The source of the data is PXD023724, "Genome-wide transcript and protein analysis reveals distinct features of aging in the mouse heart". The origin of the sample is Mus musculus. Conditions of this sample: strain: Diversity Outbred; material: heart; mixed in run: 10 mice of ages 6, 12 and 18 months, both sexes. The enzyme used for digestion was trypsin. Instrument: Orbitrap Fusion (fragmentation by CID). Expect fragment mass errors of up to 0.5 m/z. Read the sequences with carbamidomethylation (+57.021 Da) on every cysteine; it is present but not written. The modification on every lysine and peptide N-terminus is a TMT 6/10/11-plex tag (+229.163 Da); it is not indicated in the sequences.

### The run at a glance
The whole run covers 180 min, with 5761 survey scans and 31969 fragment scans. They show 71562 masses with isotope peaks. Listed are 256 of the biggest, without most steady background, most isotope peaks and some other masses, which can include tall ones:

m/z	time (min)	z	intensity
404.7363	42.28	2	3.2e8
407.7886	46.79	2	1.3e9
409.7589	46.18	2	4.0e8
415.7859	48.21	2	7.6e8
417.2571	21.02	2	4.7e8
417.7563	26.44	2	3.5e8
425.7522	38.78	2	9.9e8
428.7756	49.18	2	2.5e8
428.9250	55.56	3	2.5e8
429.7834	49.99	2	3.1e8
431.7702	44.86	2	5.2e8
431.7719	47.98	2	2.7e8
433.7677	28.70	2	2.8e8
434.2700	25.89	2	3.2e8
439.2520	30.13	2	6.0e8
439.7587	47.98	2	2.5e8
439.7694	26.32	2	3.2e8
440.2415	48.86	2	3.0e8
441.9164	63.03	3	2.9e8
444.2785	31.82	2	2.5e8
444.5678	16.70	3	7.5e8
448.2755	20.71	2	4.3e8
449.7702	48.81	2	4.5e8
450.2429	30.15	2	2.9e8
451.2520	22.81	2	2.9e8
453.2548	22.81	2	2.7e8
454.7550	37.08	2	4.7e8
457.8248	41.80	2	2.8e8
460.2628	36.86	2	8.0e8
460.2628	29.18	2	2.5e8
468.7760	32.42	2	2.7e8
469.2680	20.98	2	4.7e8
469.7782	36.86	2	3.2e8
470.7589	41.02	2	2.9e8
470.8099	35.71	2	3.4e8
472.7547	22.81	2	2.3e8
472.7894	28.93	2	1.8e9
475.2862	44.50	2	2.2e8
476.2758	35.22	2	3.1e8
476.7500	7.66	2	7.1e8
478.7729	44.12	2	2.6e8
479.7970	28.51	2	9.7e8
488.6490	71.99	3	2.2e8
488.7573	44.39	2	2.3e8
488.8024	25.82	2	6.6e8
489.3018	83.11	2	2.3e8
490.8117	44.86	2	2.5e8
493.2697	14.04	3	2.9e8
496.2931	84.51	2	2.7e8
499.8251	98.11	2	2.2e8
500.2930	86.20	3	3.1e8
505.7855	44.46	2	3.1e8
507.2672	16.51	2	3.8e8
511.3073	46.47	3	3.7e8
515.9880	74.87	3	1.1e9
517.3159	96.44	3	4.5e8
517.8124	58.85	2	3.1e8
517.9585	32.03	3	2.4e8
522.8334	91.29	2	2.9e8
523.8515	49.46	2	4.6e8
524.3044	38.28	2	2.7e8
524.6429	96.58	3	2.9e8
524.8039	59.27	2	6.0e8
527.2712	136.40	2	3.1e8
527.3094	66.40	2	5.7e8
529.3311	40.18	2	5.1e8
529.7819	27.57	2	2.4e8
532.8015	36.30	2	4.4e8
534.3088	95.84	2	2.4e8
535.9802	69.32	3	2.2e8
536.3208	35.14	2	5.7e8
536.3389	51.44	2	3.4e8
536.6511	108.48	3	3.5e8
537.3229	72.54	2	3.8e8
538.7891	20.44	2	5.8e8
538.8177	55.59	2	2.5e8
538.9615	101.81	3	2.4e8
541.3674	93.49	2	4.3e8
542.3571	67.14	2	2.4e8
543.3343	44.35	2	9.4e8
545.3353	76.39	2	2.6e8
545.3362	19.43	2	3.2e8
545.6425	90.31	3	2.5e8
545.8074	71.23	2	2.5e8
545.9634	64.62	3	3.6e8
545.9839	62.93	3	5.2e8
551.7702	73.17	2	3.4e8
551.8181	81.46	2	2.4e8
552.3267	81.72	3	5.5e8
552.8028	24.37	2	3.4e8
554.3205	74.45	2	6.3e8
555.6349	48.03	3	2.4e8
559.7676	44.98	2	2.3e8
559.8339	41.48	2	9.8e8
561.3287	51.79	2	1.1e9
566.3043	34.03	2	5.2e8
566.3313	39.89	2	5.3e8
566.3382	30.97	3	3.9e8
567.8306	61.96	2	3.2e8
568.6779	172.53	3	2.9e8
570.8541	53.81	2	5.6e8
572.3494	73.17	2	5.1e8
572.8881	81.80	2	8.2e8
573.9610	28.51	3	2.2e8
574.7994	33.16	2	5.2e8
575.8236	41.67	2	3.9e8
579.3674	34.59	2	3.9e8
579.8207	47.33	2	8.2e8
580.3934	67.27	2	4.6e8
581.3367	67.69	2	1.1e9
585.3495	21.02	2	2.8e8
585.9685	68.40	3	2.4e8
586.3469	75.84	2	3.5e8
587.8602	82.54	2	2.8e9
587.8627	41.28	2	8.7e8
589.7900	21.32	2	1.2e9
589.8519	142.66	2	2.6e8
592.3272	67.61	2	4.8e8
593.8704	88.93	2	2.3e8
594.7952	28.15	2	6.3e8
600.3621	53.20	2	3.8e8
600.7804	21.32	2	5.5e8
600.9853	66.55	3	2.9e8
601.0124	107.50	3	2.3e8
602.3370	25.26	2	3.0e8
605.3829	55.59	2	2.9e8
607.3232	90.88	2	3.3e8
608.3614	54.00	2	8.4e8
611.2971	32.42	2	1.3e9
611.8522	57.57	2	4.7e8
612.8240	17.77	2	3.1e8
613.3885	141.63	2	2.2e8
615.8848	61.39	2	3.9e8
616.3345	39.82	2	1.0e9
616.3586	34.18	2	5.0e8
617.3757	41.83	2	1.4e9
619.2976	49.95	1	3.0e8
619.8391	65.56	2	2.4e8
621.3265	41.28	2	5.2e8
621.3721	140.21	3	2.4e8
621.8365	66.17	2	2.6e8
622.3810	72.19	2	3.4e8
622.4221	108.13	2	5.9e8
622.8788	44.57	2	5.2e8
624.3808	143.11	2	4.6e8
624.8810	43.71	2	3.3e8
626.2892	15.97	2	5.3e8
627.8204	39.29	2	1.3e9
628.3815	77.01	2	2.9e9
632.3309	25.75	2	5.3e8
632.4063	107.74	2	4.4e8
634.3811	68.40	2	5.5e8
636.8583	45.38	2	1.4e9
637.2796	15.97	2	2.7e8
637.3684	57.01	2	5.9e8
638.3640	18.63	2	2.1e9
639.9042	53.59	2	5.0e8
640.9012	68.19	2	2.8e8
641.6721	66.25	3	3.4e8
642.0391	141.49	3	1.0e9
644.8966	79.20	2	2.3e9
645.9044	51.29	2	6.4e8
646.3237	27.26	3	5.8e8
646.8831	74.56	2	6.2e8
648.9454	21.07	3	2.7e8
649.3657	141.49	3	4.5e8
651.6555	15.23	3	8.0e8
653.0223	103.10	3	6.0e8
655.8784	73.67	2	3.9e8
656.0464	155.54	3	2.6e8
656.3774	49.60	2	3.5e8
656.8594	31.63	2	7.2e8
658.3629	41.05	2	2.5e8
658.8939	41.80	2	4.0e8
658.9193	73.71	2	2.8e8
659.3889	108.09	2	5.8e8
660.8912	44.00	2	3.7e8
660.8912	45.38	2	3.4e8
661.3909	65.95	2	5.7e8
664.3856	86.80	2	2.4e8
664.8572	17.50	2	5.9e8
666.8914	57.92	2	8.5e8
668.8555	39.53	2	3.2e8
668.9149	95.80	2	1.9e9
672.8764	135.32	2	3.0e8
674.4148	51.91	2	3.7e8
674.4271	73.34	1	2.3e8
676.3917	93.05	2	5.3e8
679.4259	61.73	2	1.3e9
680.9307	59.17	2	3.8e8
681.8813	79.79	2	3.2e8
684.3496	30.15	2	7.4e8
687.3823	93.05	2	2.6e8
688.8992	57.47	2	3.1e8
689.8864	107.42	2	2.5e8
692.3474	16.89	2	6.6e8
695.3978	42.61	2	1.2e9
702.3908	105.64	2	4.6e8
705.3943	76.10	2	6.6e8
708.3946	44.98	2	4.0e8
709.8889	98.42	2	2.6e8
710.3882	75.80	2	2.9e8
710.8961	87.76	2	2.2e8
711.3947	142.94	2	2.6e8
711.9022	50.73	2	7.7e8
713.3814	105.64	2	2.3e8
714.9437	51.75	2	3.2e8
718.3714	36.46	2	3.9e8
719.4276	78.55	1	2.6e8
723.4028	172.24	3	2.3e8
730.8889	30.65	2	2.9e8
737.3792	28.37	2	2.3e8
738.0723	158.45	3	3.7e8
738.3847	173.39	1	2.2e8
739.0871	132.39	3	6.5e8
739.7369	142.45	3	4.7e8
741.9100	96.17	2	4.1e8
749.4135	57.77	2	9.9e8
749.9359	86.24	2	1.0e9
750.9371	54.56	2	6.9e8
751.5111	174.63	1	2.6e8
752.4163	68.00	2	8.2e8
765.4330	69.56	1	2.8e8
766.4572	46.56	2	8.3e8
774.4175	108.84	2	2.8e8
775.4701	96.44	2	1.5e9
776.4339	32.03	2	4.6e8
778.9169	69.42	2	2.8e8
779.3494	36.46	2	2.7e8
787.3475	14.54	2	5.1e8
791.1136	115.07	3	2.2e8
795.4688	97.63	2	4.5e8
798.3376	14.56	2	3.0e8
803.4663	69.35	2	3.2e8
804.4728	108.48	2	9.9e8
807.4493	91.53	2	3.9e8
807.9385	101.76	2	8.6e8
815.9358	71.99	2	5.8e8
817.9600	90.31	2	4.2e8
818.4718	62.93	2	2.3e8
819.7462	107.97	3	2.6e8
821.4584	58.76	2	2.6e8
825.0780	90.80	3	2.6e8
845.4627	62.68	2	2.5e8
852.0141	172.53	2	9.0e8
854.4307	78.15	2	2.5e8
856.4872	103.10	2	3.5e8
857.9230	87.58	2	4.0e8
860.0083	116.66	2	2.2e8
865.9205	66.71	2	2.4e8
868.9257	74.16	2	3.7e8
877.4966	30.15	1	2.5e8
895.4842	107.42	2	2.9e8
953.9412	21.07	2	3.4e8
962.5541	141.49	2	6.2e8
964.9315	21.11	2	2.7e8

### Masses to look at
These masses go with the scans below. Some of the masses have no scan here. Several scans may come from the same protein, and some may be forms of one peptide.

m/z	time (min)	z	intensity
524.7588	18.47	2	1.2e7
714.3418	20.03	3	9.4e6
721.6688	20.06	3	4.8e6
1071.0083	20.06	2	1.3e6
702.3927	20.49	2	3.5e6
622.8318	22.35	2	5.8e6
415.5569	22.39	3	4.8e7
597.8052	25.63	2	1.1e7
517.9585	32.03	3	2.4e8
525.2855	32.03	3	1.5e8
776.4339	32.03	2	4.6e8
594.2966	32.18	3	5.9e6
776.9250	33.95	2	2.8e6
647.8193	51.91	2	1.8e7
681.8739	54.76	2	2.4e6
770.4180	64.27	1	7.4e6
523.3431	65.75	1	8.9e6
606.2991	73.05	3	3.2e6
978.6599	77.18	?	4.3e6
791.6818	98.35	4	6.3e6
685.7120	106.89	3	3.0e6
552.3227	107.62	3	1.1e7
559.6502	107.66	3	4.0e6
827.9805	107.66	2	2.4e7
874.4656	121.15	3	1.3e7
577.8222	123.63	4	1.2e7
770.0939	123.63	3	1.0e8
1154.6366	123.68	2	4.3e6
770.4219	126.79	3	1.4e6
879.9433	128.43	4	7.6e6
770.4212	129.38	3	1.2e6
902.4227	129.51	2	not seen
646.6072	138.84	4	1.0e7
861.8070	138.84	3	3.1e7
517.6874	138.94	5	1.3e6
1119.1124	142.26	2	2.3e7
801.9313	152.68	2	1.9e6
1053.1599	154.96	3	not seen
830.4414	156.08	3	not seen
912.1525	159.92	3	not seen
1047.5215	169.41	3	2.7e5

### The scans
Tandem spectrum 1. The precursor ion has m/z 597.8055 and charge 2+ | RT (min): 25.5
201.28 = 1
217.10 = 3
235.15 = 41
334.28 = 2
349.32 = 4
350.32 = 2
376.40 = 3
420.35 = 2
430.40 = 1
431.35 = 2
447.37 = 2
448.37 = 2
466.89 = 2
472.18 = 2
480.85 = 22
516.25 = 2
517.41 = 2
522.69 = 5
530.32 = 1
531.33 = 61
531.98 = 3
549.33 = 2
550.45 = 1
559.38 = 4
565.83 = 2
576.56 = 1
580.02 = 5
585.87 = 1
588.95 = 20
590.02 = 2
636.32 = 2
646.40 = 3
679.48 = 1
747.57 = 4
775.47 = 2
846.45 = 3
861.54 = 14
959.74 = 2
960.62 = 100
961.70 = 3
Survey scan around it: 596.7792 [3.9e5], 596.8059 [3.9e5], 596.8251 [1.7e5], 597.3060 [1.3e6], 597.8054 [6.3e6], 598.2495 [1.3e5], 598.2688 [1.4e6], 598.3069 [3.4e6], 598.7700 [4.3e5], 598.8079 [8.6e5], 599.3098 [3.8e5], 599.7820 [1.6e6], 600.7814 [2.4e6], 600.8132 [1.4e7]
Call: SLESTNVTD (0.99)
Assignments:
960.62 → b7
531.33 → a3
235.15 → y2
588.95 → precursor-H2O(2+)
861.54 → b6
559.38 → b3
747.57 → b5
217.10 → y2-H2O
961.70 → b7+i
646.40 → b4
334.28 → y3
636.32 → y6

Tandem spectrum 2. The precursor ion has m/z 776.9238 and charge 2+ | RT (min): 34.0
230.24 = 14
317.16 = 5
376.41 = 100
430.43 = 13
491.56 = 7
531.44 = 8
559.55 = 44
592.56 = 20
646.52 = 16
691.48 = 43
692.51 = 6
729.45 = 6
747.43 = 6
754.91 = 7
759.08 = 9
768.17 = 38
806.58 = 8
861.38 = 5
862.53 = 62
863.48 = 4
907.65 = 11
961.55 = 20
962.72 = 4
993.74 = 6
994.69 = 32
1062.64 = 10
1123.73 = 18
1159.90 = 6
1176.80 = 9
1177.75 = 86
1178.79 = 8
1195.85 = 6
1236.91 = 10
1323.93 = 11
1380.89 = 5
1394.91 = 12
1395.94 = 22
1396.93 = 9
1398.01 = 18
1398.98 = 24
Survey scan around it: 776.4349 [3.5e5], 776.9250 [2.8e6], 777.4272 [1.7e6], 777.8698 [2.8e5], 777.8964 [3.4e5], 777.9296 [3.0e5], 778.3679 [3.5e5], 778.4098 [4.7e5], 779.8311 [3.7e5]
Relative to scan 1, this peptide measures about 358.24 Da heavier. The peaks in common include scan 1's b3, b4 and b5. Moved by the same mass: scan 1's y6 to 994.69 (y7 here).
Call: SLESTN(+0.98)VTDK (0.99)
Assignments:
376.41 → y1
1177.75 → b9
862.53 → b6
559.55 → b3
691.48 → y4
768.17 → precursor-H2O(2+)
994.69 → y7
592.56 → y3
961.55 → b7
1123.73 → y8
646.52 → b4
430.43 → b2
907.65 → y6
1236.91 → y9
1062.64 → b8
1178.79 → b9+i
806.58 → y5
531.44 → a3
491.56 → y2
747.43 → b5
729.45 → b5-H2O
692.51 → y4+i
1159.90 → b9-H2O
962.72 → b7+i
863.48 → b6+i

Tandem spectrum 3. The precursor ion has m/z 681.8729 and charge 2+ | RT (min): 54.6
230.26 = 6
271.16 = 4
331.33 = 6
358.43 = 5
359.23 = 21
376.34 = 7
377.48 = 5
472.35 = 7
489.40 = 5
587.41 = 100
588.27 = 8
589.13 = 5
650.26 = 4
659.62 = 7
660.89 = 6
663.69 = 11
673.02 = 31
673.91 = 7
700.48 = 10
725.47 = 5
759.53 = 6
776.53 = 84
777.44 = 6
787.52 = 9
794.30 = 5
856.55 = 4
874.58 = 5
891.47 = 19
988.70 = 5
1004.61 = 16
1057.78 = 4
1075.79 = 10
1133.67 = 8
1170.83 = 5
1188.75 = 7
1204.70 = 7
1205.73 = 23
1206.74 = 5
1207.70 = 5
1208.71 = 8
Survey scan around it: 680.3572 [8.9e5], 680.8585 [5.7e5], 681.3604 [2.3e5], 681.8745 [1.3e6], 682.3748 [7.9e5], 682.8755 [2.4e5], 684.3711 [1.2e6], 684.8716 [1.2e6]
Call: ELDLSSNSLR (0.99)
Assignments:
587.41 → b3
776.53 → y7
673.02 → precursor-H2O(2+)
359.23 → b1
891.47 → y8
1004.61 → y9
1075.79 → b8
700.48 → b4
787.52 → b5
588.27 → b3+i
1188.75 → b9
331.33 → a1
777.44 → y7+i
874.58 → b6
489.40 → y4
988.70 → b7
1170.83 → b9-H2O
271.16 → y2-NH3
856.55 → b6-H2O

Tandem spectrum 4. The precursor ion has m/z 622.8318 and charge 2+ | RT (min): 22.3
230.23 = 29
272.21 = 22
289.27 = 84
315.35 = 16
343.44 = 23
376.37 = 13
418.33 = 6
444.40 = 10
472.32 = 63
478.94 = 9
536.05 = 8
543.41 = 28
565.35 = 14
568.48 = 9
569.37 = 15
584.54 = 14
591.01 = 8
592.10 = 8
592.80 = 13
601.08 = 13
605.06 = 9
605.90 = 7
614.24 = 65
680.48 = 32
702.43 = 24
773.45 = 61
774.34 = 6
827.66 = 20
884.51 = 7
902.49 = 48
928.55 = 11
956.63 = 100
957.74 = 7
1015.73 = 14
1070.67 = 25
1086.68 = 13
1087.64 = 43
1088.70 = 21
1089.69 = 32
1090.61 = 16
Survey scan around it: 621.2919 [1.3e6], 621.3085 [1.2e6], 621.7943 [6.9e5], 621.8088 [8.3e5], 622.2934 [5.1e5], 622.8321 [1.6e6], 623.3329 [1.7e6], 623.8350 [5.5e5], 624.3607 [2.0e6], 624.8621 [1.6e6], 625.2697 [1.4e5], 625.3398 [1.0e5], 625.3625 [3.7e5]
Call: IEAHFENR (0.99)
Assignments:
956.63 → b6
289.27 → y2
614.24 → precursor-H2O(2+)
472.32 → b2
773.45 → y6
902.49 → y7
680.48 → b4
543.41 → b3
1070.67 → b7
702.43 → y5
343.44 → b1
272.21 → y2-NH3
827.66 → b5
315.35 → a1
565.35 → y4
928.55 → a6
444.40 → a2
478.94 → b6(2+)
536.05 → b7(2+)
957.74 → b6+i
884.51 → y7-H2O
774.34 → y6+i
418.33 → y3

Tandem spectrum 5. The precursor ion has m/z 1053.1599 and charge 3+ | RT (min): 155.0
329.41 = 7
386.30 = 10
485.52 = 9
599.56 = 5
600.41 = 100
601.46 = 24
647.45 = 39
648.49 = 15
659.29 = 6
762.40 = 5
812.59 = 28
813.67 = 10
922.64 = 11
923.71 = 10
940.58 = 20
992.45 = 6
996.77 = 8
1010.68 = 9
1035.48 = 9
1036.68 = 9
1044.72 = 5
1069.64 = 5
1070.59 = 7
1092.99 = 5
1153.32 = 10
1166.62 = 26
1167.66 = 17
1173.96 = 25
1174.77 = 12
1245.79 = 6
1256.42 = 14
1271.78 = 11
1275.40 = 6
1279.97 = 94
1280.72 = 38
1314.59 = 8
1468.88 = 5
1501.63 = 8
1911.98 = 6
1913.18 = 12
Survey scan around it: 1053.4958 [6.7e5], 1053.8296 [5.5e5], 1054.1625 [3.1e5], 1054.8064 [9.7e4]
Call: VGVDPDQETYINYVFPCFDSAQSVR with a sodium ion in place of a proton (+21.982 Da) (unlocalised) (0.40)
Assignments:
600.41 → b4
1279.97 → y21(2+)
647.45 → y6
812.59 → b6
1166.62 → y10
1173.96 → y19(2+)
601.46 → b4+i
940.58 → b7
1167.66 → y10+i
648.49 → y6+i
1256.42 → b19(2+)
922.64 → b7-H2O
813.67 → b6+i
386.30 → b2
485.52 → b3
996.77 → b15(2+)
329.41 → b1
1468.88 → b11
1069.64 → y9
762.40 → y7

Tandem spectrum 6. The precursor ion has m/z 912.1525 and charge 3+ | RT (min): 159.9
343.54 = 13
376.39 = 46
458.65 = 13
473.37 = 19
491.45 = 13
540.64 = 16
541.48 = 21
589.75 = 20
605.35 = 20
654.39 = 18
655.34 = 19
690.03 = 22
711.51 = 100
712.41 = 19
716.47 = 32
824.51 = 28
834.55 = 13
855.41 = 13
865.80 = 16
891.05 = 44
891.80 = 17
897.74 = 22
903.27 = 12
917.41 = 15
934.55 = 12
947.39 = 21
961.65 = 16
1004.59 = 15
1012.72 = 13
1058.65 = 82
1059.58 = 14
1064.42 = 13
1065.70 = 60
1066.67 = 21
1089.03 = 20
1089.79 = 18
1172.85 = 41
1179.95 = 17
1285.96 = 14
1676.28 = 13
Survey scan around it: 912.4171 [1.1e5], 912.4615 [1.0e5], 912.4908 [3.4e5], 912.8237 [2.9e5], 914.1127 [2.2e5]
Call: LM(+15.99)N(+0.98)ESLMLVTALNPHIGYDK (0.95)
Assignments:
711.51 → y4
1058.65 → y7
1065.70 → b7 or y17(2+)
376.39 → y1
1172.85 → y8
716.47 → b4-H2O or b11-H2O(2+)
824.51 → y5
690.03 → b10(2+)
947.39 → b15-H2O(2+)
605.35 → b3
712.41 → y4+i
473.37 → y2-H2O or b2-NH3
654.39 → y3
1179.95 → b19(2+)
961.65 → y6
917.41 → b6-NH3
1059.58 → y7+i
1285.96 → y9
491.45 → y2
1012.72 → b16(2+)
343.54 → b1
934.55 → b6

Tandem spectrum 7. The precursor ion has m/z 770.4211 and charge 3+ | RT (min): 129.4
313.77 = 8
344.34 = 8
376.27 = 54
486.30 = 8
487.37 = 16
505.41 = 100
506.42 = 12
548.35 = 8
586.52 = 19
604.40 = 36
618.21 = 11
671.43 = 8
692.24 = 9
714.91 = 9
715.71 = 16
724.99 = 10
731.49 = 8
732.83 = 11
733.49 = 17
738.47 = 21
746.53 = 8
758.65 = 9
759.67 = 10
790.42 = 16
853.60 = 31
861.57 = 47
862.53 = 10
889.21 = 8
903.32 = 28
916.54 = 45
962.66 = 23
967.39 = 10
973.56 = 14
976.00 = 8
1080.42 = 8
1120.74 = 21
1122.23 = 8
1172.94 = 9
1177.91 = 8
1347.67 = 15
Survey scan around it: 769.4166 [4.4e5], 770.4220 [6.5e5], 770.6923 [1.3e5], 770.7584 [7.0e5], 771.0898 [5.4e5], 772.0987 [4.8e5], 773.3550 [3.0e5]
Call: NFGPTGIGFGGLTQQ(+0.98)VEK (0.80); NFGPTGIGFGGLTQ(+0.98)QVEK (0.15)
Assignments, taking the likeliest candidate:
505.41 → y2
376.27 → y1
861.57 → y5
916.54 → b7
604.40 → y3
853.60 → b15(2+)
903.32 → b16(2+)
962.66 → y6
1120.74 → b9
586.52 → y9-H2O(2+) or y3-H2O
733.49 → y4
487.37 → y2-H2O or b8(2+)
1347.67 → b12
973.56 → b8
506.42 → y2+i
618.21 → b11(2+)
967.39 → b17(2+)
724.99 → b13(2+)
862.53 → y5+i
344.34 → b1
548.35 → b3
746.53 → b5

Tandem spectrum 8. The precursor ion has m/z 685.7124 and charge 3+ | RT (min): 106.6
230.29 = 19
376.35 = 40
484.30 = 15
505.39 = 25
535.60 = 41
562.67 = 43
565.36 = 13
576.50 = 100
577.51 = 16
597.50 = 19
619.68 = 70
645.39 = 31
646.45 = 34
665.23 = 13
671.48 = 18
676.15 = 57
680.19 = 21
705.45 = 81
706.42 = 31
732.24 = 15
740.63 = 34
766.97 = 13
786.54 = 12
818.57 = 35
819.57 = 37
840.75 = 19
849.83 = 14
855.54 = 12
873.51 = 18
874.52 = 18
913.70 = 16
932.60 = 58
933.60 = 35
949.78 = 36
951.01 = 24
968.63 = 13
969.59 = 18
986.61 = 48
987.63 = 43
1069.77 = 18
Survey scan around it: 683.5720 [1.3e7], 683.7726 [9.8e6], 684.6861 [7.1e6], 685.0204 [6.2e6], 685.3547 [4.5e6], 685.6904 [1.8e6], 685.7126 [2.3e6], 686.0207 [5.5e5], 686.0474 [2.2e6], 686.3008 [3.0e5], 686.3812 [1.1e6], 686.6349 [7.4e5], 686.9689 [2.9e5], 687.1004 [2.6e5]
Call: ELWQSIHNLEAEK (0.99)
Assignments:
576.50 → y3
705.45 → y4
619.68 → b8(2+)
932.60 → y6
676.15 → b9(2+)
986.61 → b6
562.67 → b7(2+)
535.60 → y7(2+)
376.35 → y1
818.57 → y5
933.60 → y6+i
740.63 → b10(2+)
706.42 → y4+i
505.39 → y2
840.75 → b12(2+) or y12-NH3(2+)
873.51 → b5
969.59 → b6-NH3
1069.77 → y7
577.51 → y3+i
766.97 → b11-H2O(2+)
968.63 → b6-H2O
855.54 → b5-H2O
786.54 → b4

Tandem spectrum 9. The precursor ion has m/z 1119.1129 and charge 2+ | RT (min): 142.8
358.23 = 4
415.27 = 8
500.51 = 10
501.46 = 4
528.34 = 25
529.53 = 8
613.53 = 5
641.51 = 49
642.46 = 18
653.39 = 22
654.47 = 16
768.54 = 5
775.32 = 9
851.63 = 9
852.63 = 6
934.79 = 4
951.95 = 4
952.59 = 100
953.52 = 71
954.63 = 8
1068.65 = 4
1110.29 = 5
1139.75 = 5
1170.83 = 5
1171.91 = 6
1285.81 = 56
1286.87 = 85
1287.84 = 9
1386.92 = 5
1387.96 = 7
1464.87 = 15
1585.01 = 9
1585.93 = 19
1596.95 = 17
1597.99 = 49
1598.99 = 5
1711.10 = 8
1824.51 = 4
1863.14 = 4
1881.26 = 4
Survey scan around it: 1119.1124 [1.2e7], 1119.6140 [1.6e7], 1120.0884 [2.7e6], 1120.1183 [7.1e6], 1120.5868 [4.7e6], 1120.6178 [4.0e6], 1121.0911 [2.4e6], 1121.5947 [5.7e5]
Call: QGLLPLTFADPSDYNK (0.99)
Assignments:
952.59 → y6 or b7
1285.81 → y9 or b10
641.51 → b4
528.34 → b3
653.39 → y3
642.46 → b4+i
1596.95 → y12
500.51 → a3
1585.01 → b13
851.63 → b6
415.27 → b2
529.53 → b3+i
613.53 → a4
768.54 → y4
1170.83 → b9
1386.92 → y10
1110.29 → precursor-H2O(2+)
358.23 → b1
1863.14 → y15-NH3
934.79 → b7-H2O

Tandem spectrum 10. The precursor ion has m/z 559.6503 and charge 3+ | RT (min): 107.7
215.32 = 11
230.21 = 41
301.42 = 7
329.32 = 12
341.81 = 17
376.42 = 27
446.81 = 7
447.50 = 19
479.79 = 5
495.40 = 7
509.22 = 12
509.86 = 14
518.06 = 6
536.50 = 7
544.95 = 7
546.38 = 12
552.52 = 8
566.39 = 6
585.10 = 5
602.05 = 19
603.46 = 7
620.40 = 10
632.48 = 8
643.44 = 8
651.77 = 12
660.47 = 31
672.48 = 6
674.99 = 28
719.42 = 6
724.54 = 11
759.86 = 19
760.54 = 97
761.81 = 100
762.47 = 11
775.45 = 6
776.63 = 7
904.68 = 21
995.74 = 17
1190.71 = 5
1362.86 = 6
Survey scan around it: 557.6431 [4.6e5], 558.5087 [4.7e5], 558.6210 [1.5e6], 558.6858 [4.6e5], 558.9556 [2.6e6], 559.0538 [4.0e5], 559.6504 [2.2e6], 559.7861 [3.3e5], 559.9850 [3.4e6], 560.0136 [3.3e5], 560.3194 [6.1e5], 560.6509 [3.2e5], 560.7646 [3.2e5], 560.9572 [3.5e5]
Call: VYQVFENVAK + a sodium ion in place of a proton (+21.982 Da) (site open) (0.90)
Assignments:
660.47 → y4
674.99 → y9(2+)
376.42 → y1
447.50 → y2
546.38 → y3
651.77 → b9(2+)
329.32 → b1
509.22 → b6(2+)
620.40 → b3
643.44 → y4-NH3
301.42 → a1
603.46 → b3-NH3
719.42 → b4
566.39 → b7(2+)
479.79 → y6(2+)

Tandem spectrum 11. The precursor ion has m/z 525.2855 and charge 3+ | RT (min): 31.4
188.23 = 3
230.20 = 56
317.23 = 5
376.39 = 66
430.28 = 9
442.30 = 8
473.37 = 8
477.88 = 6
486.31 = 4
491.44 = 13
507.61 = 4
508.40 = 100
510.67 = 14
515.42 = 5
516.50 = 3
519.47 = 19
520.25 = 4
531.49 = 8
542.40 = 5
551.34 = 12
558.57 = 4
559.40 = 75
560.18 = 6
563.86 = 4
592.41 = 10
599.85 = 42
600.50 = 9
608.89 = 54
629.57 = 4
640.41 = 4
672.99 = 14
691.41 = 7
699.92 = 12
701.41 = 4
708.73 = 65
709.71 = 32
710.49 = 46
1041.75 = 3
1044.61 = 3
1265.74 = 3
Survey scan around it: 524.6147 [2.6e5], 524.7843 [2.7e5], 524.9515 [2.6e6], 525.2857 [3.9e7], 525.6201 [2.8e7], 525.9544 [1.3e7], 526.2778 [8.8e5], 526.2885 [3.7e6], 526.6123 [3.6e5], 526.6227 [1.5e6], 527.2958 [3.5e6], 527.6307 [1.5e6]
Call: not identified

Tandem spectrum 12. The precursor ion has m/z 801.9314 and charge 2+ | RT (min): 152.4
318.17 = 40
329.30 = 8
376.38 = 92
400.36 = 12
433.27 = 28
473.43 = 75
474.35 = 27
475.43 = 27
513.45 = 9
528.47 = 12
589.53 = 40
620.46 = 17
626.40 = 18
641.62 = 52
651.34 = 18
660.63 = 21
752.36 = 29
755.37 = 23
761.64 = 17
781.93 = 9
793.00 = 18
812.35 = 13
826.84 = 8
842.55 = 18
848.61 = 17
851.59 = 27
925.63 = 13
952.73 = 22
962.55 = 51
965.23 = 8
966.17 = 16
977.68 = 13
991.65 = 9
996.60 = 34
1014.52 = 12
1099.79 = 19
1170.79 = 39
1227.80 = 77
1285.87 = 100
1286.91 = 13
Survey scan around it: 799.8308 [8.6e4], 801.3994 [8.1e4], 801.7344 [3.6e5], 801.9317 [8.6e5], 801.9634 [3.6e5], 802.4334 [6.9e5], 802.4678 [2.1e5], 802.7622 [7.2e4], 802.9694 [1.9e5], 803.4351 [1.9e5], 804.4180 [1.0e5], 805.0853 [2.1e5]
Compared with scan 9, this peptide measures about 634.36 Da lighter. Shared peaks include that scan's b3, b4, b6 and b9. Moved by the same mass: that scan's y10 to 752.36 (y7 here), y12 to 962.55 (y9 here).
Call: QGLLPLTFADPSD (0.99)
Assignments:
1285.87 → b10
641.62 → b4
962.55 → y9
318.17 → y3
1170.79 → b9
752.36 → y7
433.27 → y4
851.59 → b6
952.73 → b7
1099.79 → b8
651.34 → y6
793.00 → precursor-H2O(2+)
1286.91 → b10+i
528.47 → b3

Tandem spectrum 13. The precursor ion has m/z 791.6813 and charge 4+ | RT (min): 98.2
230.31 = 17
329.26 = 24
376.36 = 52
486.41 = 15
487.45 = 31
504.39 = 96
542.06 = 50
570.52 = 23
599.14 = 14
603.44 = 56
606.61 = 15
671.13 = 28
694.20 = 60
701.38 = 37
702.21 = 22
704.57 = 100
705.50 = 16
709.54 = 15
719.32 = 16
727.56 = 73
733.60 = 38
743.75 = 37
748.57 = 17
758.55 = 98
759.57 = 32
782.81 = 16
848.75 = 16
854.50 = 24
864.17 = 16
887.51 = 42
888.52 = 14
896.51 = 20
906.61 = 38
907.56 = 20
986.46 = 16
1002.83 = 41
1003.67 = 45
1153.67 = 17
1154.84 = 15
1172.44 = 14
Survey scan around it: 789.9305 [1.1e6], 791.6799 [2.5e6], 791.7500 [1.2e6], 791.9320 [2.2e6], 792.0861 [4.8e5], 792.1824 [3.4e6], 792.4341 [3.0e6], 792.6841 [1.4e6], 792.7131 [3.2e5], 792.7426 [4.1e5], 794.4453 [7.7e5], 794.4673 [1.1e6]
Call: VLQYYQESEKPEELGSVTVQK plus a sodium ion in place of a proton (+21.982 Da), site not determined (0.90)
Assignments:
704.57 → y4
504.39 → y2
603.44 → y3
376.36 → y1
733.60 → b4
671.13 → y10(2+) or y14(3+)
329.26 → b1
570.52 → b3
896.51 → b5
1153.67 → b7
864.17 → b10(2+)
719.32 → y11(2+)
705.50 → y4+i
1154.84 → b7+i
486.41 → y2-H2O
606.61 → y9(2+)
1172.44 → b16-H2O(2+)
599.14 → y12(3+)

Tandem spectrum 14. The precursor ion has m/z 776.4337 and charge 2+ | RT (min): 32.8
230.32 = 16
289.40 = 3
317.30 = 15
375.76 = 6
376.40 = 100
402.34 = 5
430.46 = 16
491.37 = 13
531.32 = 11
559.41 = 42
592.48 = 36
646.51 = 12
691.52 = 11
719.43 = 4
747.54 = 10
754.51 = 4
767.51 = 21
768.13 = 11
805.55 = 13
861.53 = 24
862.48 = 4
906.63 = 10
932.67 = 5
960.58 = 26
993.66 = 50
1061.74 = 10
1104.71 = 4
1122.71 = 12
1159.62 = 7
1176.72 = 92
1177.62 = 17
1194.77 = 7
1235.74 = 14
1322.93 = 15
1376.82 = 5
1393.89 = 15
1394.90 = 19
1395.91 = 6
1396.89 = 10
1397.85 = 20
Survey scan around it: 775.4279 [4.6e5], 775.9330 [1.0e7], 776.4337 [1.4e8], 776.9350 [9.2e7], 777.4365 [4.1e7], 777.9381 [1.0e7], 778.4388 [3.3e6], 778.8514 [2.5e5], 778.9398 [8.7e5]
Relative to scan 2, the neutral mass is about 0.98 Da lighter. Recurring here: scan 2's b2, b3, b4, b5, y1, y2, y3 and y4.
Call: SLESTNVTDK (0.99)
Assignments:
376.40 → y1
1176.72 → b9
993.66 → y7
559.41 → b3
592.48 → y3
960.58 → b7
861.53 → b6
767.51 → precursor-H2O(2+)
1177.62 → b9+i
430.46 → b2
317.30 → b1
1235.74 → y9
491.37 → y2
805.55 → y5
1122.71 → y8
646.51 → b4
691.52 → y4
531.32 → a3
906.63 → y6
1061.74 → b8
747.54 → b5
1159.62 → b9-NH3
932.67 → a7
402.34 → a2
719.43 → a5
1104.71 → y8-H2O
862.48 → b6+i
289.40 → a1

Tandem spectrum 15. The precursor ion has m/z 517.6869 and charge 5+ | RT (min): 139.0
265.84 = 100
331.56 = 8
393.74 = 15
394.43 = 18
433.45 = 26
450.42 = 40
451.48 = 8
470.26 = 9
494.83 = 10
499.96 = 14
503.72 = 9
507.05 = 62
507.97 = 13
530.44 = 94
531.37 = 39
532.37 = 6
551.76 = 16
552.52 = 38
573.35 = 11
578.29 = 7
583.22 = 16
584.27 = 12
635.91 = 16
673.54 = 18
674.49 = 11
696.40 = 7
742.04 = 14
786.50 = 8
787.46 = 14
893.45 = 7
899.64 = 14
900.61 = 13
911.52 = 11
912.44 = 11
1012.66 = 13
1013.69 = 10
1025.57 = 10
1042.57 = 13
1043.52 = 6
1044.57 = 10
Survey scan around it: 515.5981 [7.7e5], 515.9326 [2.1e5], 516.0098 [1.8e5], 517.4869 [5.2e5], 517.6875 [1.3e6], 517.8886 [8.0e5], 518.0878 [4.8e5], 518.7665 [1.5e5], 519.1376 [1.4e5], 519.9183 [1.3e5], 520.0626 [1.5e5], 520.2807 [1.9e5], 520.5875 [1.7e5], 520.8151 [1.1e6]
Call: SGLGELILPENEPGSSIMPGK as its M+1 isotope (0.85)
Assignments:
265.84 → y3(2+)
530.44 → y3
507.05 → b8(2+)
450.42 → b7(2+)
531.37 → y3+i
433.45 → y2
673.54 → y11(2+) or b5
899.64 → b7
1012.66 → b8
1013.69 → b8+i
331.56 → y4(2+)

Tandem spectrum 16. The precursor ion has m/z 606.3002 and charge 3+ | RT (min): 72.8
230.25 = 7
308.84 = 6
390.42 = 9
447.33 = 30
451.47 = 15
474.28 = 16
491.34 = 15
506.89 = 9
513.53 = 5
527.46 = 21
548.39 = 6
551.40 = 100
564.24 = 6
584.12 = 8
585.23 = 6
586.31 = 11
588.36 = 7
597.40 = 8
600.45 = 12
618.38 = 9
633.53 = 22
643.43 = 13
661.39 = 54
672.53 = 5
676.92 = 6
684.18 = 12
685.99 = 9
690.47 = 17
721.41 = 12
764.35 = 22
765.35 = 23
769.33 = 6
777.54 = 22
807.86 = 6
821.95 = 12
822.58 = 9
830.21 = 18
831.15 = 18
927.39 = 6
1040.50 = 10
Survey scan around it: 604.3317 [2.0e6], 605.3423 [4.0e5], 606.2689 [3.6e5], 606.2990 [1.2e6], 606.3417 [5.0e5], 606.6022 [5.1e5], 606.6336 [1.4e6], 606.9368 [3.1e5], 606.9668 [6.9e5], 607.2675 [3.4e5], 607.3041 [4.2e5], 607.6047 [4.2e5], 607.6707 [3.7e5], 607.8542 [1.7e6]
Call: no peptide assigned

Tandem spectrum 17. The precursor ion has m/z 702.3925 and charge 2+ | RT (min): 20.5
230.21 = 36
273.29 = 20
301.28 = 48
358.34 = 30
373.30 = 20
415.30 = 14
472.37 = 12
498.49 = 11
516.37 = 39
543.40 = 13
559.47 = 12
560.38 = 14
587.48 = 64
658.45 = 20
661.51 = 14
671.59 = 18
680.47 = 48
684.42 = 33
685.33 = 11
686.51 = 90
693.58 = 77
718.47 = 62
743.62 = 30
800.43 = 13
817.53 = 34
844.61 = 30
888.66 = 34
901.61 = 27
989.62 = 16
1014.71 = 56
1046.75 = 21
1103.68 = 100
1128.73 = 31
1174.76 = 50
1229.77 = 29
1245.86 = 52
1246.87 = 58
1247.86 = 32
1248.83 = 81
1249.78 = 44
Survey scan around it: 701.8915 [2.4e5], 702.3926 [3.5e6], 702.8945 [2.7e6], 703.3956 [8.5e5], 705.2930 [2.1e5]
Call: AGGTAVGTGLNTR (0.99)
Assignments:
1103.68 → y12
686.51 → b6
693.58 → precursor-H2O(2+)
587.48 → b5
718.47 → y7
1014.71 → b10
301.28 → b1
516.37 → b4
817.53 → y8
888.66 → y9
1128.73 → b11
743.62 → b7
844.61 → b8
358.34 → b2
1229.77 → b12
901.61 → b9
1046.75 → y11
373.30 → y3-NH3
273.29 → a1
989.62 → y10
661.51 → y6
415.30 → b3
560.38 → y5
543.40 → y5-NH3 or y12-H2O(2+)
800.43 → y8-NH3
559.47 → a5
498.49 → b4-H2O

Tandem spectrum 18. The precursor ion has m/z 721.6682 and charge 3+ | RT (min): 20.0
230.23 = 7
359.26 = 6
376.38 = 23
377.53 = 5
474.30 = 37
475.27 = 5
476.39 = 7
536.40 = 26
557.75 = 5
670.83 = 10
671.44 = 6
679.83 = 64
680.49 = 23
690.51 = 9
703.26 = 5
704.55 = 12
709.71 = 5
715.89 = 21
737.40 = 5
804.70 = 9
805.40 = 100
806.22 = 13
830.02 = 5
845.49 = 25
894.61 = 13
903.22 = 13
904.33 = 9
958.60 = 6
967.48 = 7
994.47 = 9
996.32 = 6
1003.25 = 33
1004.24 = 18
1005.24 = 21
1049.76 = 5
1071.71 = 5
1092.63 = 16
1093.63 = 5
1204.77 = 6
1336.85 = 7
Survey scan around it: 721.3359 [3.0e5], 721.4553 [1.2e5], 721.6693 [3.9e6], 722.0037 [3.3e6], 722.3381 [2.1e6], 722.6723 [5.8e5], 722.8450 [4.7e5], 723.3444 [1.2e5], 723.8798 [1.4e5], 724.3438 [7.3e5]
Call: EDSEDTGELSESQEK with a sodium ion in place of a proton (+21.982 Da); the site is not settled (0.90)
Assignments:
805.40 → b5
679.83 → y10(2+)
474.30 → b2
536.40 → y7(2+)
845.49 → y13(2+)
376.38 → y1
715.89 → precursor-H2O(3+)
1092.63 → b8
806.22 → b5+i
903.22 → y14(2+)
894.61 → b14(2+)
670.83 → y10-H2O(2+)
690.51 → b4
359.26 → b1
958.60 → y6
830.02 → b13(2+)
1093.63 → b8+i
475.27 → b2+i
737.40 → y11(2+)
1071.71 → y7
377.53 → y1+i

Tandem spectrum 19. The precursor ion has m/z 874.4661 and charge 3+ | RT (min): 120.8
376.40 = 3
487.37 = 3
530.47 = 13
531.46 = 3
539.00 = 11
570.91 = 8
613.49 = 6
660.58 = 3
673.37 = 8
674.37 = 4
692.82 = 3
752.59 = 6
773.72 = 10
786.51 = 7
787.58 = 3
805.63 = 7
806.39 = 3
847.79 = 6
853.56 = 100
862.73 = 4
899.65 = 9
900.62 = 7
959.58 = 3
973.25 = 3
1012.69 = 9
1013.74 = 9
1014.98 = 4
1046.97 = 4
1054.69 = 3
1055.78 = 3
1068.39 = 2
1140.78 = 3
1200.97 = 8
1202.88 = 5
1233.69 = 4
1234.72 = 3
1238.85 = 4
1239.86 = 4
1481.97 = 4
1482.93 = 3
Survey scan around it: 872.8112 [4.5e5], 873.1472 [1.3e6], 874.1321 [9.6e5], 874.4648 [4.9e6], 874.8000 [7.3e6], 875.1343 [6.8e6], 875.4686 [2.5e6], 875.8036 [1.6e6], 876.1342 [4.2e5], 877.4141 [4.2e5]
Call: none found

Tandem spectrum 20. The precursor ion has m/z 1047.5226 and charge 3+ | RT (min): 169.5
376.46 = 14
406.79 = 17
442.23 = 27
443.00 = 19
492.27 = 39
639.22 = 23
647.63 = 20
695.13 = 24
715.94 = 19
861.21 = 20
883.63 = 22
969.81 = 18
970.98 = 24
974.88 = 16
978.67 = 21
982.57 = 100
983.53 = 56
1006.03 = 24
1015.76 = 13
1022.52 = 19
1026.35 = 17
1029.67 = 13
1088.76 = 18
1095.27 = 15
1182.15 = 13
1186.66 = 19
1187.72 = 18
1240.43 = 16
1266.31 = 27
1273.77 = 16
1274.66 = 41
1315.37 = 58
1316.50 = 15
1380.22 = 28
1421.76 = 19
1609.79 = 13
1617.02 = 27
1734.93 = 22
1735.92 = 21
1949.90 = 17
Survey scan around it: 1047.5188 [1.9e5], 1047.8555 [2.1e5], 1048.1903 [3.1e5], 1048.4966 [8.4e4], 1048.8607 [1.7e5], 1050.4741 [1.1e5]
Call: THTQDAVPLTLGQEFSGYVQQVQYAM (0.90)
Assignments:
982.57 → b7
1315.37 → b22(2+)
983.53 → b7+i
442.23 → b6(2+)
1734.93 → y15
883.63 → b6
1735.92 → y15+i
647.63 → b10(2+)
861.21 → b14(2+)
1186.66 → y10
1187.72 → y10+i
406.79 → b5(2+)
1273.77 → y11

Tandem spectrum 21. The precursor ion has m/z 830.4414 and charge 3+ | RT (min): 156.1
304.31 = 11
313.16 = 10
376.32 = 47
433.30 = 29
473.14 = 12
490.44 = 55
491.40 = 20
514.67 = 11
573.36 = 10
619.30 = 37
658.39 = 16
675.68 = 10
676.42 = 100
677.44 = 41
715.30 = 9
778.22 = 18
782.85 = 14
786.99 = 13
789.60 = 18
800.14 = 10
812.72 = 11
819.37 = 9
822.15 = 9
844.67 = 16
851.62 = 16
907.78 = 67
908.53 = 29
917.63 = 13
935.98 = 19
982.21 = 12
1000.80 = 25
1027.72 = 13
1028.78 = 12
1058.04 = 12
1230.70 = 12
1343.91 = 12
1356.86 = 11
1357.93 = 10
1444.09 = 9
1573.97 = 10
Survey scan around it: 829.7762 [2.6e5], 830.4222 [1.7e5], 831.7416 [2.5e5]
Call: none found

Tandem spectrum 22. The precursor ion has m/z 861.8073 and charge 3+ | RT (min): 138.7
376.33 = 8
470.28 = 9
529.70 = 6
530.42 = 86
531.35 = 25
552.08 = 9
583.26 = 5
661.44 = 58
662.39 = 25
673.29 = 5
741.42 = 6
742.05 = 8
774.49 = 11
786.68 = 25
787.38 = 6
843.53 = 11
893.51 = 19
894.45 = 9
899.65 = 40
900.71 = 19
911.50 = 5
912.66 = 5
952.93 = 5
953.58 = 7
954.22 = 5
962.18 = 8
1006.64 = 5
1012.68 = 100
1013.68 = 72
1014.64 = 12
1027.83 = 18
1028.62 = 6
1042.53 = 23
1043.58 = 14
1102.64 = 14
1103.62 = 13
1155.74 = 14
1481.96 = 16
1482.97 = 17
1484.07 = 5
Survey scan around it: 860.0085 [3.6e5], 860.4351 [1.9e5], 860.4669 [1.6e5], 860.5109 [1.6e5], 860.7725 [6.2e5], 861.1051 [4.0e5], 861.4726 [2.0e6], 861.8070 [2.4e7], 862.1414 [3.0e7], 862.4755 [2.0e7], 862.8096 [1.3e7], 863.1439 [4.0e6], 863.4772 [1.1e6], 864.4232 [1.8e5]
Call: SGLGELILPENEPGSSIMPGK (0.90)
Assignments:
1012.68 → b8
530.42 → y3
1013.68 → b8+i
661.44 → y4
899.65 → y15(2+) or b7
531.35 → y3+i
662.39 → y4+i
786.68 → y13(2+)
1027.83 → b18(2+)
1482.97 → b12+i
1481.96 → b12
1102.64 → y9
774.49 → y5
470.28 → b3-NH3
552.08 → y9(2+)
376.33 → y1
962.18 → b17(2+)
741.42 → b12(2+)
952.93 → b17-H2O(2+)

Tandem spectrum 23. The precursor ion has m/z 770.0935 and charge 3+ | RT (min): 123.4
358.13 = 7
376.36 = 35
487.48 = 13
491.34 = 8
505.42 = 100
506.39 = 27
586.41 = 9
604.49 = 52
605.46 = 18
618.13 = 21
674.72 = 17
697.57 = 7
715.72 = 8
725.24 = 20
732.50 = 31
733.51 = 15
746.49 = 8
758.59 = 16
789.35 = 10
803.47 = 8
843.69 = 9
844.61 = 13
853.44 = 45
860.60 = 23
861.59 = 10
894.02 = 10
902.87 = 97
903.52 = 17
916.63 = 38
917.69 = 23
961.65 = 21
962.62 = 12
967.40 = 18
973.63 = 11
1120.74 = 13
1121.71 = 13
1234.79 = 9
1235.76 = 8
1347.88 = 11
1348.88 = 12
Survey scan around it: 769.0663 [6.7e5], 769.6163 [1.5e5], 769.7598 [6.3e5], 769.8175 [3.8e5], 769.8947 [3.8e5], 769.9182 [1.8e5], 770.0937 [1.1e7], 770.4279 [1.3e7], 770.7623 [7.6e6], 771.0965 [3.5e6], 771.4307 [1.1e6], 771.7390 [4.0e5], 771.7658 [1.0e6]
Call: NFGPTGIGFGGLTQQVEK (0.99)
Assignments:
505.42 → y2
902.87 → b16(2+)
604.49 → y3
853.44 → b15(2+)
916.63 → b7
376.36 → y1
732.50 → y4
506.39 → y2+i
860.60 → y5
917.69 → b7+i
961.65 → y6
618.13 → b11(2+)
725.24 → b13(2+)
605.46 → y3+i
967.40 → b17(2+)
674.72 → b12(2+)
733.51 → y4+i
1120.74 → b9
487.48 → y2-H2O or b8(2+)
962.62 → y6+i
973.63 → b8
1347.88 → b12
789.35 → b14(2+)
861.59 → y5+i
1234.79 → b11
491.34 → b2
746.49 → b5
803.47 → b6
1235.76 → b11+i

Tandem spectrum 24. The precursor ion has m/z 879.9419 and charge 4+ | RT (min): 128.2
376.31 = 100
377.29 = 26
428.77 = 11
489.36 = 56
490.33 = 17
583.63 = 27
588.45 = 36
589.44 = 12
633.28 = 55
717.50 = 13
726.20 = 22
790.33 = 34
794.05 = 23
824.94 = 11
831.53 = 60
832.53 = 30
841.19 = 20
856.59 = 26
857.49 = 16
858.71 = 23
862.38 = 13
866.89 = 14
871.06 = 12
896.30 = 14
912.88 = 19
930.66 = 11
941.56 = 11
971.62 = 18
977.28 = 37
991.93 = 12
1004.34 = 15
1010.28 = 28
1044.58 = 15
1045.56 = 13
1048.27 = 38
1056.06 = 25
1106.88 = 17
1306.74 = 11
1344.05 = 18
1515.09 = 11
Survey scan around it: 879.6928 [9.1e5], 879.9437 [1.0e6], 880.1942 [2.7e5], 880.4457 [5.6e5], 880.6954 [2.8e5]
Call: LN(+0.98)DHFPLVVWQTGSGTQTNM(+15.99)NVNEVISNR (0.80); LNDHFPLVVWQ(+0.98)TGSGTQTNM(+15.99)NVNEVISNR (0.10)
Assignments, taking the likeliest candidate:
376.31 → y3
831.53 → y7
489.36 → y4
633.28 → b9(2+)
588.45 → y5
790.33 → b11(2+)
832.53 → y7+i
377.29 → y3+i
1056.06 → b17(2+)
841.19 → b12(2+)
912.88 → b14(2+)
1344.05 → b22(2+)
490.33 → y4+i
1106.88 → b18(2+)
1044.58 → y9
717.50 → y6
589.44 → y5+i
991.93 → b16(2+)
1515.09 → b25(2+)
930.66 → y8
941.56 → b15(2+)

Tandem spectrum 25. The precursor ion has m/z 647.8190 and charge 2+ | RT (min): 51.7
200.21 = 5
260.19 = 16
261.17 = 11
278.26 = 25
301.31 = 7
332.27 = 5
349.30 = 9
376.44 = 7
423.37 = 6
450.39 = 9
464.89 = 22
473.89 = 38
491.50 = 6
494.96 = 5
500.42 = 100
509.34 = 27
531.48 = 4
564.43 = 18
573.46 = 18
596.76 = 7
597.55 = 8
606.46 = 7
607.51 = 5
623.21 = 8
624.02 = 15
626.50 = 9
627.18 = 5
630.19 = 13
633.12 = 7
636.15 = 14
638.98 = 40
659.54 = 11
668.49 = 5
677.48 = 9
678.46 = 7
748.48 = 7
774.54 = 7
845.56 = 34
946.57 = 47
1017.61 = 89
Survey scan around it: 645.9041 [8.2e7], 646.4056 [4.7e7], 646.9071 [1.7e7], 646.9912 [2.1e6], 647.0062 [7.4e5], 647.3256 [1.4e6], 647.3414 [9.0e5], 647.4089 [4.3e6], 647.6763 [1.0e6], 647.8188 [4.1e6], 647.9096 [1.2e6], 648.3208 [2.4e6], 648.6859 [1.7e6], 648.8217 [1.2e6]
Call: VAMQDATAQM (0.99)
Assignments:
1017.61 → b8
946.57 → b7
638.98 → precursor-H2O(2+)
845.56 → b6
278.26 → y2
260.19 → y2-H2O
659.54 → b4
349.30 → y3
450.39 → y4
774.54 → b5
301.31 → a1
332.27 → y3-NH3
531.48 → b3

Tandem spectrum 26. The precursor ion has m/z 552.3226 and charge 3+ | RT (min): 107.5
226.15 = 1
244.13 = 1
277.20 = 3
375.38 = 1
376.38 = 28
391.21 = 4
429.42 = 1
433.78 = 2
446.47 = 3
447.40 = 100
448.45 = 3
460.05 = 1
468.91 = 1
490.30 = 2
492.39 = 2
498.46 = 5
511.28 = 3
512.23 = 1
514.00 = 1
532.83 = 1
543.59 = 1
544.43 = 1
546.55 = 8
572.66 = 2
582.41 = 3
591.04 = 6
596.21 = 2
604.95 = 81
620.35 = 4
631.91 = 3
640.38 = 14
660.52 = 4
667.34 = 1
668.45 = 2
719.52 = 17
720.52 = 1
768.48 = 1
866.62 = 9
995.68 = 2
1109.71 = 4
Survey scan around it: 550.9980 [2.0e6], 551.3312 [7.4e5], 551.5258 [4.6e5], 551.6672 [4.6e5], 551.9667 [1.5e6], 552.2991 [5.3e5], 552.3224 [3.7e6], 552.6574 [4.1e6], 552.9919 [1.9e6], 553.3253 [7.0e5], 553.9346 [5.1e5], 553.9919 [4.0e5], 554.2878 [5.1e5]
Compared with scan 10, the neutral mass is about 21.98 Da lighter. Shared peaks include scan 10's b3, b4, y1, y2 and y4. Shifted by that mass, divided by the ion's charge: scan 10's b6(2+) to 498.46, b9(2+) to 640.38.
Call: VYQVFENVAK (0.99)
Assignments:
447.40 → y2
604.95 → b8(2+)
376.38 → y1
719.52 → b4
640.38 → b9(2+)
866.62 → b5
498.46 → b6(2+)
660.52 → y4
620.35 → b3
1109.71 → b7
448.45 → y2+i
582.41 → y8(2+)
995.68 → b6
433.78 → b5(2+)
492.39 → b2
720.52 → b4+i

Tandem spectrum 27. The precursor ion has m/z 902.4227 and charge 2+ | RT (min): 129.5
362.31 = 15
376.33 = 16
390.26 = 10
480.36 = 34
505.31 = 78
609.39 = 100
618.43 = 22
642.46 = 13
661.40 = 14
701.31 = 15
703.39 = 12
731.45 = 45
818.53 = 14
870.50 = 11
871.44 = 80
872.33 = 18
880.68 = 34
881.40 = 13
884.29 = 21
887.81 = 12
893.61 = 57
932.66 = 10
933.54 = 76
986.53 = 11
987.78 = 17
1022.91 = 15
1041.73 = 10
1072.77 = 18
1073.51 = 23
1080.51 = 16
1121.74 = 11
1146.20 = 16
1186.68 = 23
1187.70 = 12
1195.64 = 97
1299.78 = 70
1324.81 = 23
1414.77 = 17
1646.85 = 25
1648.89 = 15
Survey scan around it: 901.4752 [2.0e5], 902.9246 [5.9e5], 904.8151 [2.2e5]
Call: CDLLSDFDEFSAR (0.99)
Assignments:
609.39 → y5
1195.64 → b8
871.44 → y7
505.31 → b2
933.54 → b6
1299.78 → y11
893.61 → precursor-H2O(2+)
731.45 → b4
480.36 → y4
1324.81 → b9
1186.68 → y10
1073.51 → y9
618.43 → b3
872.33 → y7+i
1414.77 → y12
1080.51 → b7
362.31 → a1
818.53 → b5
703.39 → a4
1187.70 → y10+i
986.53 → y8
390.26 → b1

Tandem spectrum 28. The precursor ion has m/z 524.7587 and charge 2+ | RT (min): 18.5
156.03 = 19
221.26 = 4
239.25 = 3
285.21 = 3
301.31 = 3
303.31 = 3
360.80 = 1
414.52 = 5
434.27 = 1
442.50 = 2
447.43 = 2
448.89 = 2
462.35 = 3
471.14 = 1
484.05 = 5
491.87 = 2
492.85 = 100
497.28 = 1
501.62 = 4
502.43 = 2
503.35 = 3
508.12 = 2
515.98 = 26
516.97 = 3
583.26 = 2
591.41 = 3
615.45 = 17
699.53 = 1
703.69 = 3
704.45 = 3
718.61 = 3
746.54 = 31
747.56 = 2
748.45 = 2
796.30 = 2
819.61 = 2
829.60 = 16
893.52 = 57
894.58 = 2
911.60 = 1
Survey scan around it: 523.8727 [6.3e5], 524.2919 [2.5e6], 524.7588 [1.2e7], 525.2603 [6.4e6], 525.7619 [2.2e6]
Call: ALSNMM(+15.99)H (0.99)
Assignments:
893.52 → b6
746.54 → b5
515.98 → precursor-H2O(2+)
156.03 → y1
615.45 → b4
414.52 → b2
501.62 → b3
301.31 → b1
303.31 → y2
718.61 → a5
285.21 → y2-H2O
748.45 → y6
894.58 → b6+i
747.56 → b5+i
434.27 → y3

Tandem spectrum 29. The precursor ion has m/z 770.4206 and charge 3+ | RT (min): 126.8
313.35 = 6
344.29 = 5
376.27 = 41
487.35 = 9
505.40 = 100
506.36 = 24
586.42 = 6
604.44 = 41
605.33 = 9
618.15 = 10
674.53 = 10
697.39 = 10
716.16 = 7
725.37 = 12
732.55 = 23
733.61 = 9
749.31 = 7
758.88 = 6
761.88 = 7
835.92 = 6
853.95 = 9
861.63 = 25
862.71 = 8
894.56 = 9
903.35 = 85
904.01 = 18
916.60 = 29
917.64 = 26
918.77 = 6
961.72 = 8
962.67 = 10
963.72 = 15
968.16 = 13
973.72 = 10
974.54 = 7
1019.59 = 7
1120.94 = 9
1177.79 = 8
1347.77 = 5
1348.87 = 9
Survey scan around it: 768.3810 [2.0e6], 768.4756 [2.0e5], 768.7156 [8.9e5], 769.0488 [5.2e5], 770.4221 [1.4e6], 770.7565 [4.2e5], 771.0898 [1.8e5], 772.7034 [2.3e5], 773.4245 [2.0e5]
Compared with scan 23, this peptide measures about 0.98 Da heavier. The peaks in common include scan 23's b12, b12(2+), b13(2+), b16(2+), y1, y2, y3 and y4.
Call: NFGPTGIGFGGLTQ(+0.98)QVEK (0.60); NFGPTGIGFGGLTQQ(+0.98)VEK (0.35)
Assignments, taking the likeliest candidate:
505.40 → y2
903.35 → b16(2+)
376.27 → y1
604.44 → y3
916.60 → b7
861.63 → y5
506.36 → y2+i
732.55 → y4
725.37 → b13(2+)
973.72 → b8
962.67 → y6
697.39 → y11(2+)
674.53 → b12(2+)
618.15 → b11(2+)
605.33 → y3+i
487.35 → y2-H2O or b8(2+)
733.61 → y4+i
1177.79 → b10
862.71 → y5+i
974.54 → b8+i
716.16 → b13-H2O(2+)
344.29 → b1
1347.77 → b12

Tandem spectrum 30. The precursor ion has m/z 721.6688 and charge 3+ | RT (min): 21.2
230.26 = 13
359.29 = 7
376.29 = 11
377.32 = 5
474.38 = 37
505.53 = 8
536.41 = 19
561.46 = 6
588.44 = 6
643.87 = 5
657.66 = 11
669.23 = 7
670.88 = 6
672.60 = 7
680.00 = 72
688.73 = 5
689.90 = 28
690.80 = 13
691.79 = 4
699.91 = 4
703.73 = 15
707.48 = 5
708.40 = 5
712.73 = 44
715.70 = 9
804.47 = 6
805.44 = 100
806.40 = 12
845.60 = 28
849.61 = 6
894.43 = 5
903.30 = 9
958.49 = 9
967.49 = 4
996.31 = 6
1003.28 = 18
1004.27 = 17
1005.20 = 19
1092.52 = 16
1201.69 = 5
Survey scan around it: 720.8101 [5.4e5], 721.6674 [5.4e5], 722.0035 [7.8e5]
The same precursor as scan 18. Recurring here: that scan's b5, b8, y1, y6, y7(2+), y10(2+), y13(2+) and y14(2+).
Call: EDSEDTGELSESQEK with a sodium ion in place of a proton (+21.982 Da) (unlocalised) (0.90)
Assignments:
805.44 → b5
680.00 → y10(2+)
474.38 → b2
845.60 → y13(2+)
536.41 → y7(2+)
1092.52 → b8
806.40 → b5+i
376.29 → y1
715.70 → precursor-H2O(3+)
958.49 → y6
903.30 → y14(2+)
505.53 → y2
670.88 → y10-H2O(2+)
561.46 → b3

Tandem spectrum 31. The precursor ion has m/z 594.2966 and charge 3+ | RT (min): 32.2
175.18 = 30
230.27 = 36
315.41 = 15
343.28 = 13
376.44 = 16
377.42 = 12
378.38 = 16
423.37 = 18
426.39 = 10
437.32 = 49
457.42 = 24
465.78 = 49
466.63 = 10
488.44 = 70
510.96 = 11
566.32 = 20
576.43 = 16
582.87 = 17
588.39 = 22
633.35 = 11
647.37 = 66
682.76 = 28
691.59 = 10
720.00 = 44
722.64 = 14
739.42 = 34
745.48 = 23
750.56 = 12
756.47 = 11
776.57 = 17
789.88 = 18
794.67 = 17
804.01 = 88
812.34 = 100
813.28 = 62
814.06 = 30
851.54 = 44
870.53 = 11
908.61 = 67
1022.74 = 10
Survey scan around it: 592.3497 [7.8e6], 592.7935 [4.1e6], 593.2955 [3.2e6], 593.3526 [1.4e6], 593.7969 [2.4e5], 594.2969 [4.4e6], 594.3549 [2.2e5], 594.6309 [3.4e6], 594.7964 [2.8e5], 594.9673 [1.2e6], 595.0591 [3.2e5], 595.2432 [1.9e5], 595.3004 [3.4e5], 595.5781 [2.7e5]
Call: unassigned

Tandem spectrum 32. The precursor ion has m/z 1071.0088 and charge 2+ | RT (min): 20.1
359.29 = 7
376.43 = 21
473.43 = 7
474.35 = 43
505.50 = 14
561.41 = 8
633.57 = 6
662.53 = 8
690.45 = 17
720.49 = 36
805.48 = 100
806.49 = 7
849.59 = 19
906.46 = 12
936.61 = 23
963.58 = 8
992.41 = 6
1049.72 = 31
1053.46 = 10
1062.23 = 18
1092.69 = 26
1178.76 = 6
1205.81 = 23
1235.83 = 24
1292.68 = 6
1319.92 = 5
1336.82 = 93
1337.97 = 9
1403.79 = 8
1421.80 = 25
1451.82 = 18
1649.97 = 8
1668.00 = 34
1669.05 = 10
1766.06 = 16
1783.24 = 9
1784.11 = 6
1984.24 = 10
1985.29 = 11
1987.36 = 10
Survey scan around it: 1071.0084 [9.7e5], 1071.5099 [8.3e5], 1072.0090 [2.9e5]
Against scan 18, the neutral mass is about 21.98 Da lighter. Shared peaks include that scan's b2, b4, b5, b8 and y1. Shifted by that mass: that scan's y6 to 936.61, y7 to 1049.72.
Call: EDSEDTGELSESQEK (0.99)
Assignments:
805.48 → b5
1336.82 → y10
474.35 → b2
720.49 → y4
1668.00 → y13
1049.72 → y7
1092.69 → b8
1421.80 → b11
1235.83 → y9
1205.81 → b9
936.61 → y6
376.43 → y1
849.59 → y5
1062.23 → precursor-H2O(2+)
1451.82 → y11
690.45 → b4
1766.06 → b14 or y14-NH3
505.50 → y2
906.46 → b6
1669.05 → y13+i
1337.97 → y10+i
662.53 → a4
1649.97 → y13-H2O
561.41 → b3
963.58 → b7
1403.79 → b11-H2O
806.49 → b5+i
633.57 → y3
1178.76 → y8
1292.68 → b10
1319.92 → y10-NH3

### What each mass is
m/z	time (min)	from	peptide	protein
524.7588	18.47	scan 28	ALSNMM(+15.99)H	Tnnt2
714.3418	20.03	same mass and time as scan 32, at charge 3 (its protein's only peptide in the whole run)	EDSEDTGELSESQEK	Sh3bgr (rests on one peptide)
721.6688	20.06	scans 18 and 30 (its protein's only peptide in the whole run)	EDSEDTGELSESQEK + a sodium ion in place of a proton (+21.982 Da) (site open)	Sh3bgr (rests on one peptide)
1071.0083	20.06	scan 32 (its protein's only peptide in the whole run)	EDSEDTGELSESQEK	Sh3bgr (rests on one peptide)
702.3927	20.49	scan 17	AGGTAVGTGLNTR	Fh
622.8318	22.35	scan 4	IEAHFENR	Tnnt2
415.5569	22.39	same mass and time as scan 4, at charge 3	IEAHFENR	Tnnt2
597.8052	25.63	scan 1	SLESTNVTD	Csrp3
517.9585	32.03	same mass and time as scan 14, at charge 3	SLESTNVTDK	Csrp3
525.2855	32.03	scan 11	unassigned	-
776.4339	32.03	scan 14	SLESTNVTDK	Csrp3
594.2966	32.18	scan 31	unassigned	-
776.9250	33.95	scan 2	SLESTN(+0.98)VTDK	Csrp3
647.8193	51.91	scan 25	VAMQDATAQM	Aco2
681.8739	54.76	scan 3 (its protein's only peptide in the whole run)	ELDLSSNSLR	Lrtm1 (rests on one peptide)
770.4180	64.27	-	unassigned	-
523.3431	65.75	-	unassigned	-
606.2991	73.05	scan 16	unassigned	-
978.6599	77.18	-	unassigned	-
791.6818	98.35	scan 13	VLQYYQESEKPEELGSVTVQK with a sodium ion in place of a proton (+21.982 Da); the site is not settled	Mtch2
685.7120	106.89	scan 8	ELWQSIHNLEAEK	Tnnt2
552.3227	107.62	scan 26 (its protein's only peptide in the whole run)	VYQVFENVAK	Coq5 (rests on one peptide)
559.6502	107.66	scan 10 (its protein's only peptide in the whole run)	VYQVFENVAK + a sodium ion in place of a proton (+21.982 Da) (site open)	Coq5 (rests on one peptide)
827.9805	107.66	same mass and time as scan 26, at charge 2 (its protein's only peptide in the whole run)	VYQVFENVAK	Coq5 (rests on one peptide)
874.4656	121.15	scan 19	unassigned	-
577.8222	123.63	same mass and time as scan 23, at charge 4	NFGPTGIGFGGLTQQVEK	Csrp3
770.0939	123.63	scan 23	NFGPTGIGFGGLTQQVEK	Csrp3
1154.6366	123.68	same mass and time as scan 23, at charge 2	NFGPTGIGFGGLTQQVEK	Csrp3
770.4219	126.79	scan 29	NFGPTGIGFGGLTQ(+0.98)QVEK (site uncertain)	Csrp3
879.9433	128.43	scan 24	LN(+0.98)DHFPLVVWQTGSGTQTNM(+15.99)NVNEVISNR (site uncertain)	Fh
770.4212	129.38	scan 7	NFGPTGIGFGGLTQQ(+0.98)VEK (site uncertain)	Csrp3
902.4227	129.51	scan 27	CDLLSDFDEFSAR	Adss1
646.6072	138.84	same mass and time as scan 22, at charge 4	SGLGELILPENEPGSSIMPGK	Fh
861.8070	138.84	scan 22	SGLGELILPENEPGSSIMPGK	Fh
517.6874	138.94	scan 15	SGLGELILPENEPGSSIMPGK as its M+1 isotope	Fh
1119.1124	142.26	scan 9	QGLLPLTFADPSDYNK	Aco2
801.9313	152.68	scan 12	QGLLPLTFADPSD	Aco2
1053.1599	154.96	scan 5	VGVDPDQETYINYVFPCFDSAQSVR with a sodium ion in place of a proton (+21.982 Da); the site is not settled (only a guess)	Lrpprc, if the peptide is right
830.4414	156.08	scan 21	unassigned	-
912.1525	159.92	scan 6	LM(+15.99)N(+0.98)ESLMLVTALNPHIGYDK	Fh
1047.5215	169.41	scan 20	THTQDAVPLTLGQEFSGYVQQVQYAM	Fh

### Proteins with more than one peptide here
- Scans 1, 2, 7, 14, 23 and 29: 3 peptides of Cysteine and glycine-rich protein 3 (Csrp3, P50462). These scans cover residues 153-162 and 175-192 of its 194 residues.
- Scans 4, 8 and 28: 3 peptides of Troponin T, cardiac muscle (Tnnt2, P50752). These scans cover residues 119-126, 190-196 and 248-260 of its 301 residues.
- Scans 6, 15, 17, 20, 22 and 24: 5 peptides of Fumarate hydratase, mitochondrial (Fh, P97807). These scans cover residues 129-157, 231-256, 271-283, 348-368 and 445-464 of its 507 residues.
- Scans 9, 12 and 25: 3 peptides of Aconitate hydratase, mitochondrial (Aco2, Q99KI0). These scans cover residues 96-105 and 702-717 of its 780 residues.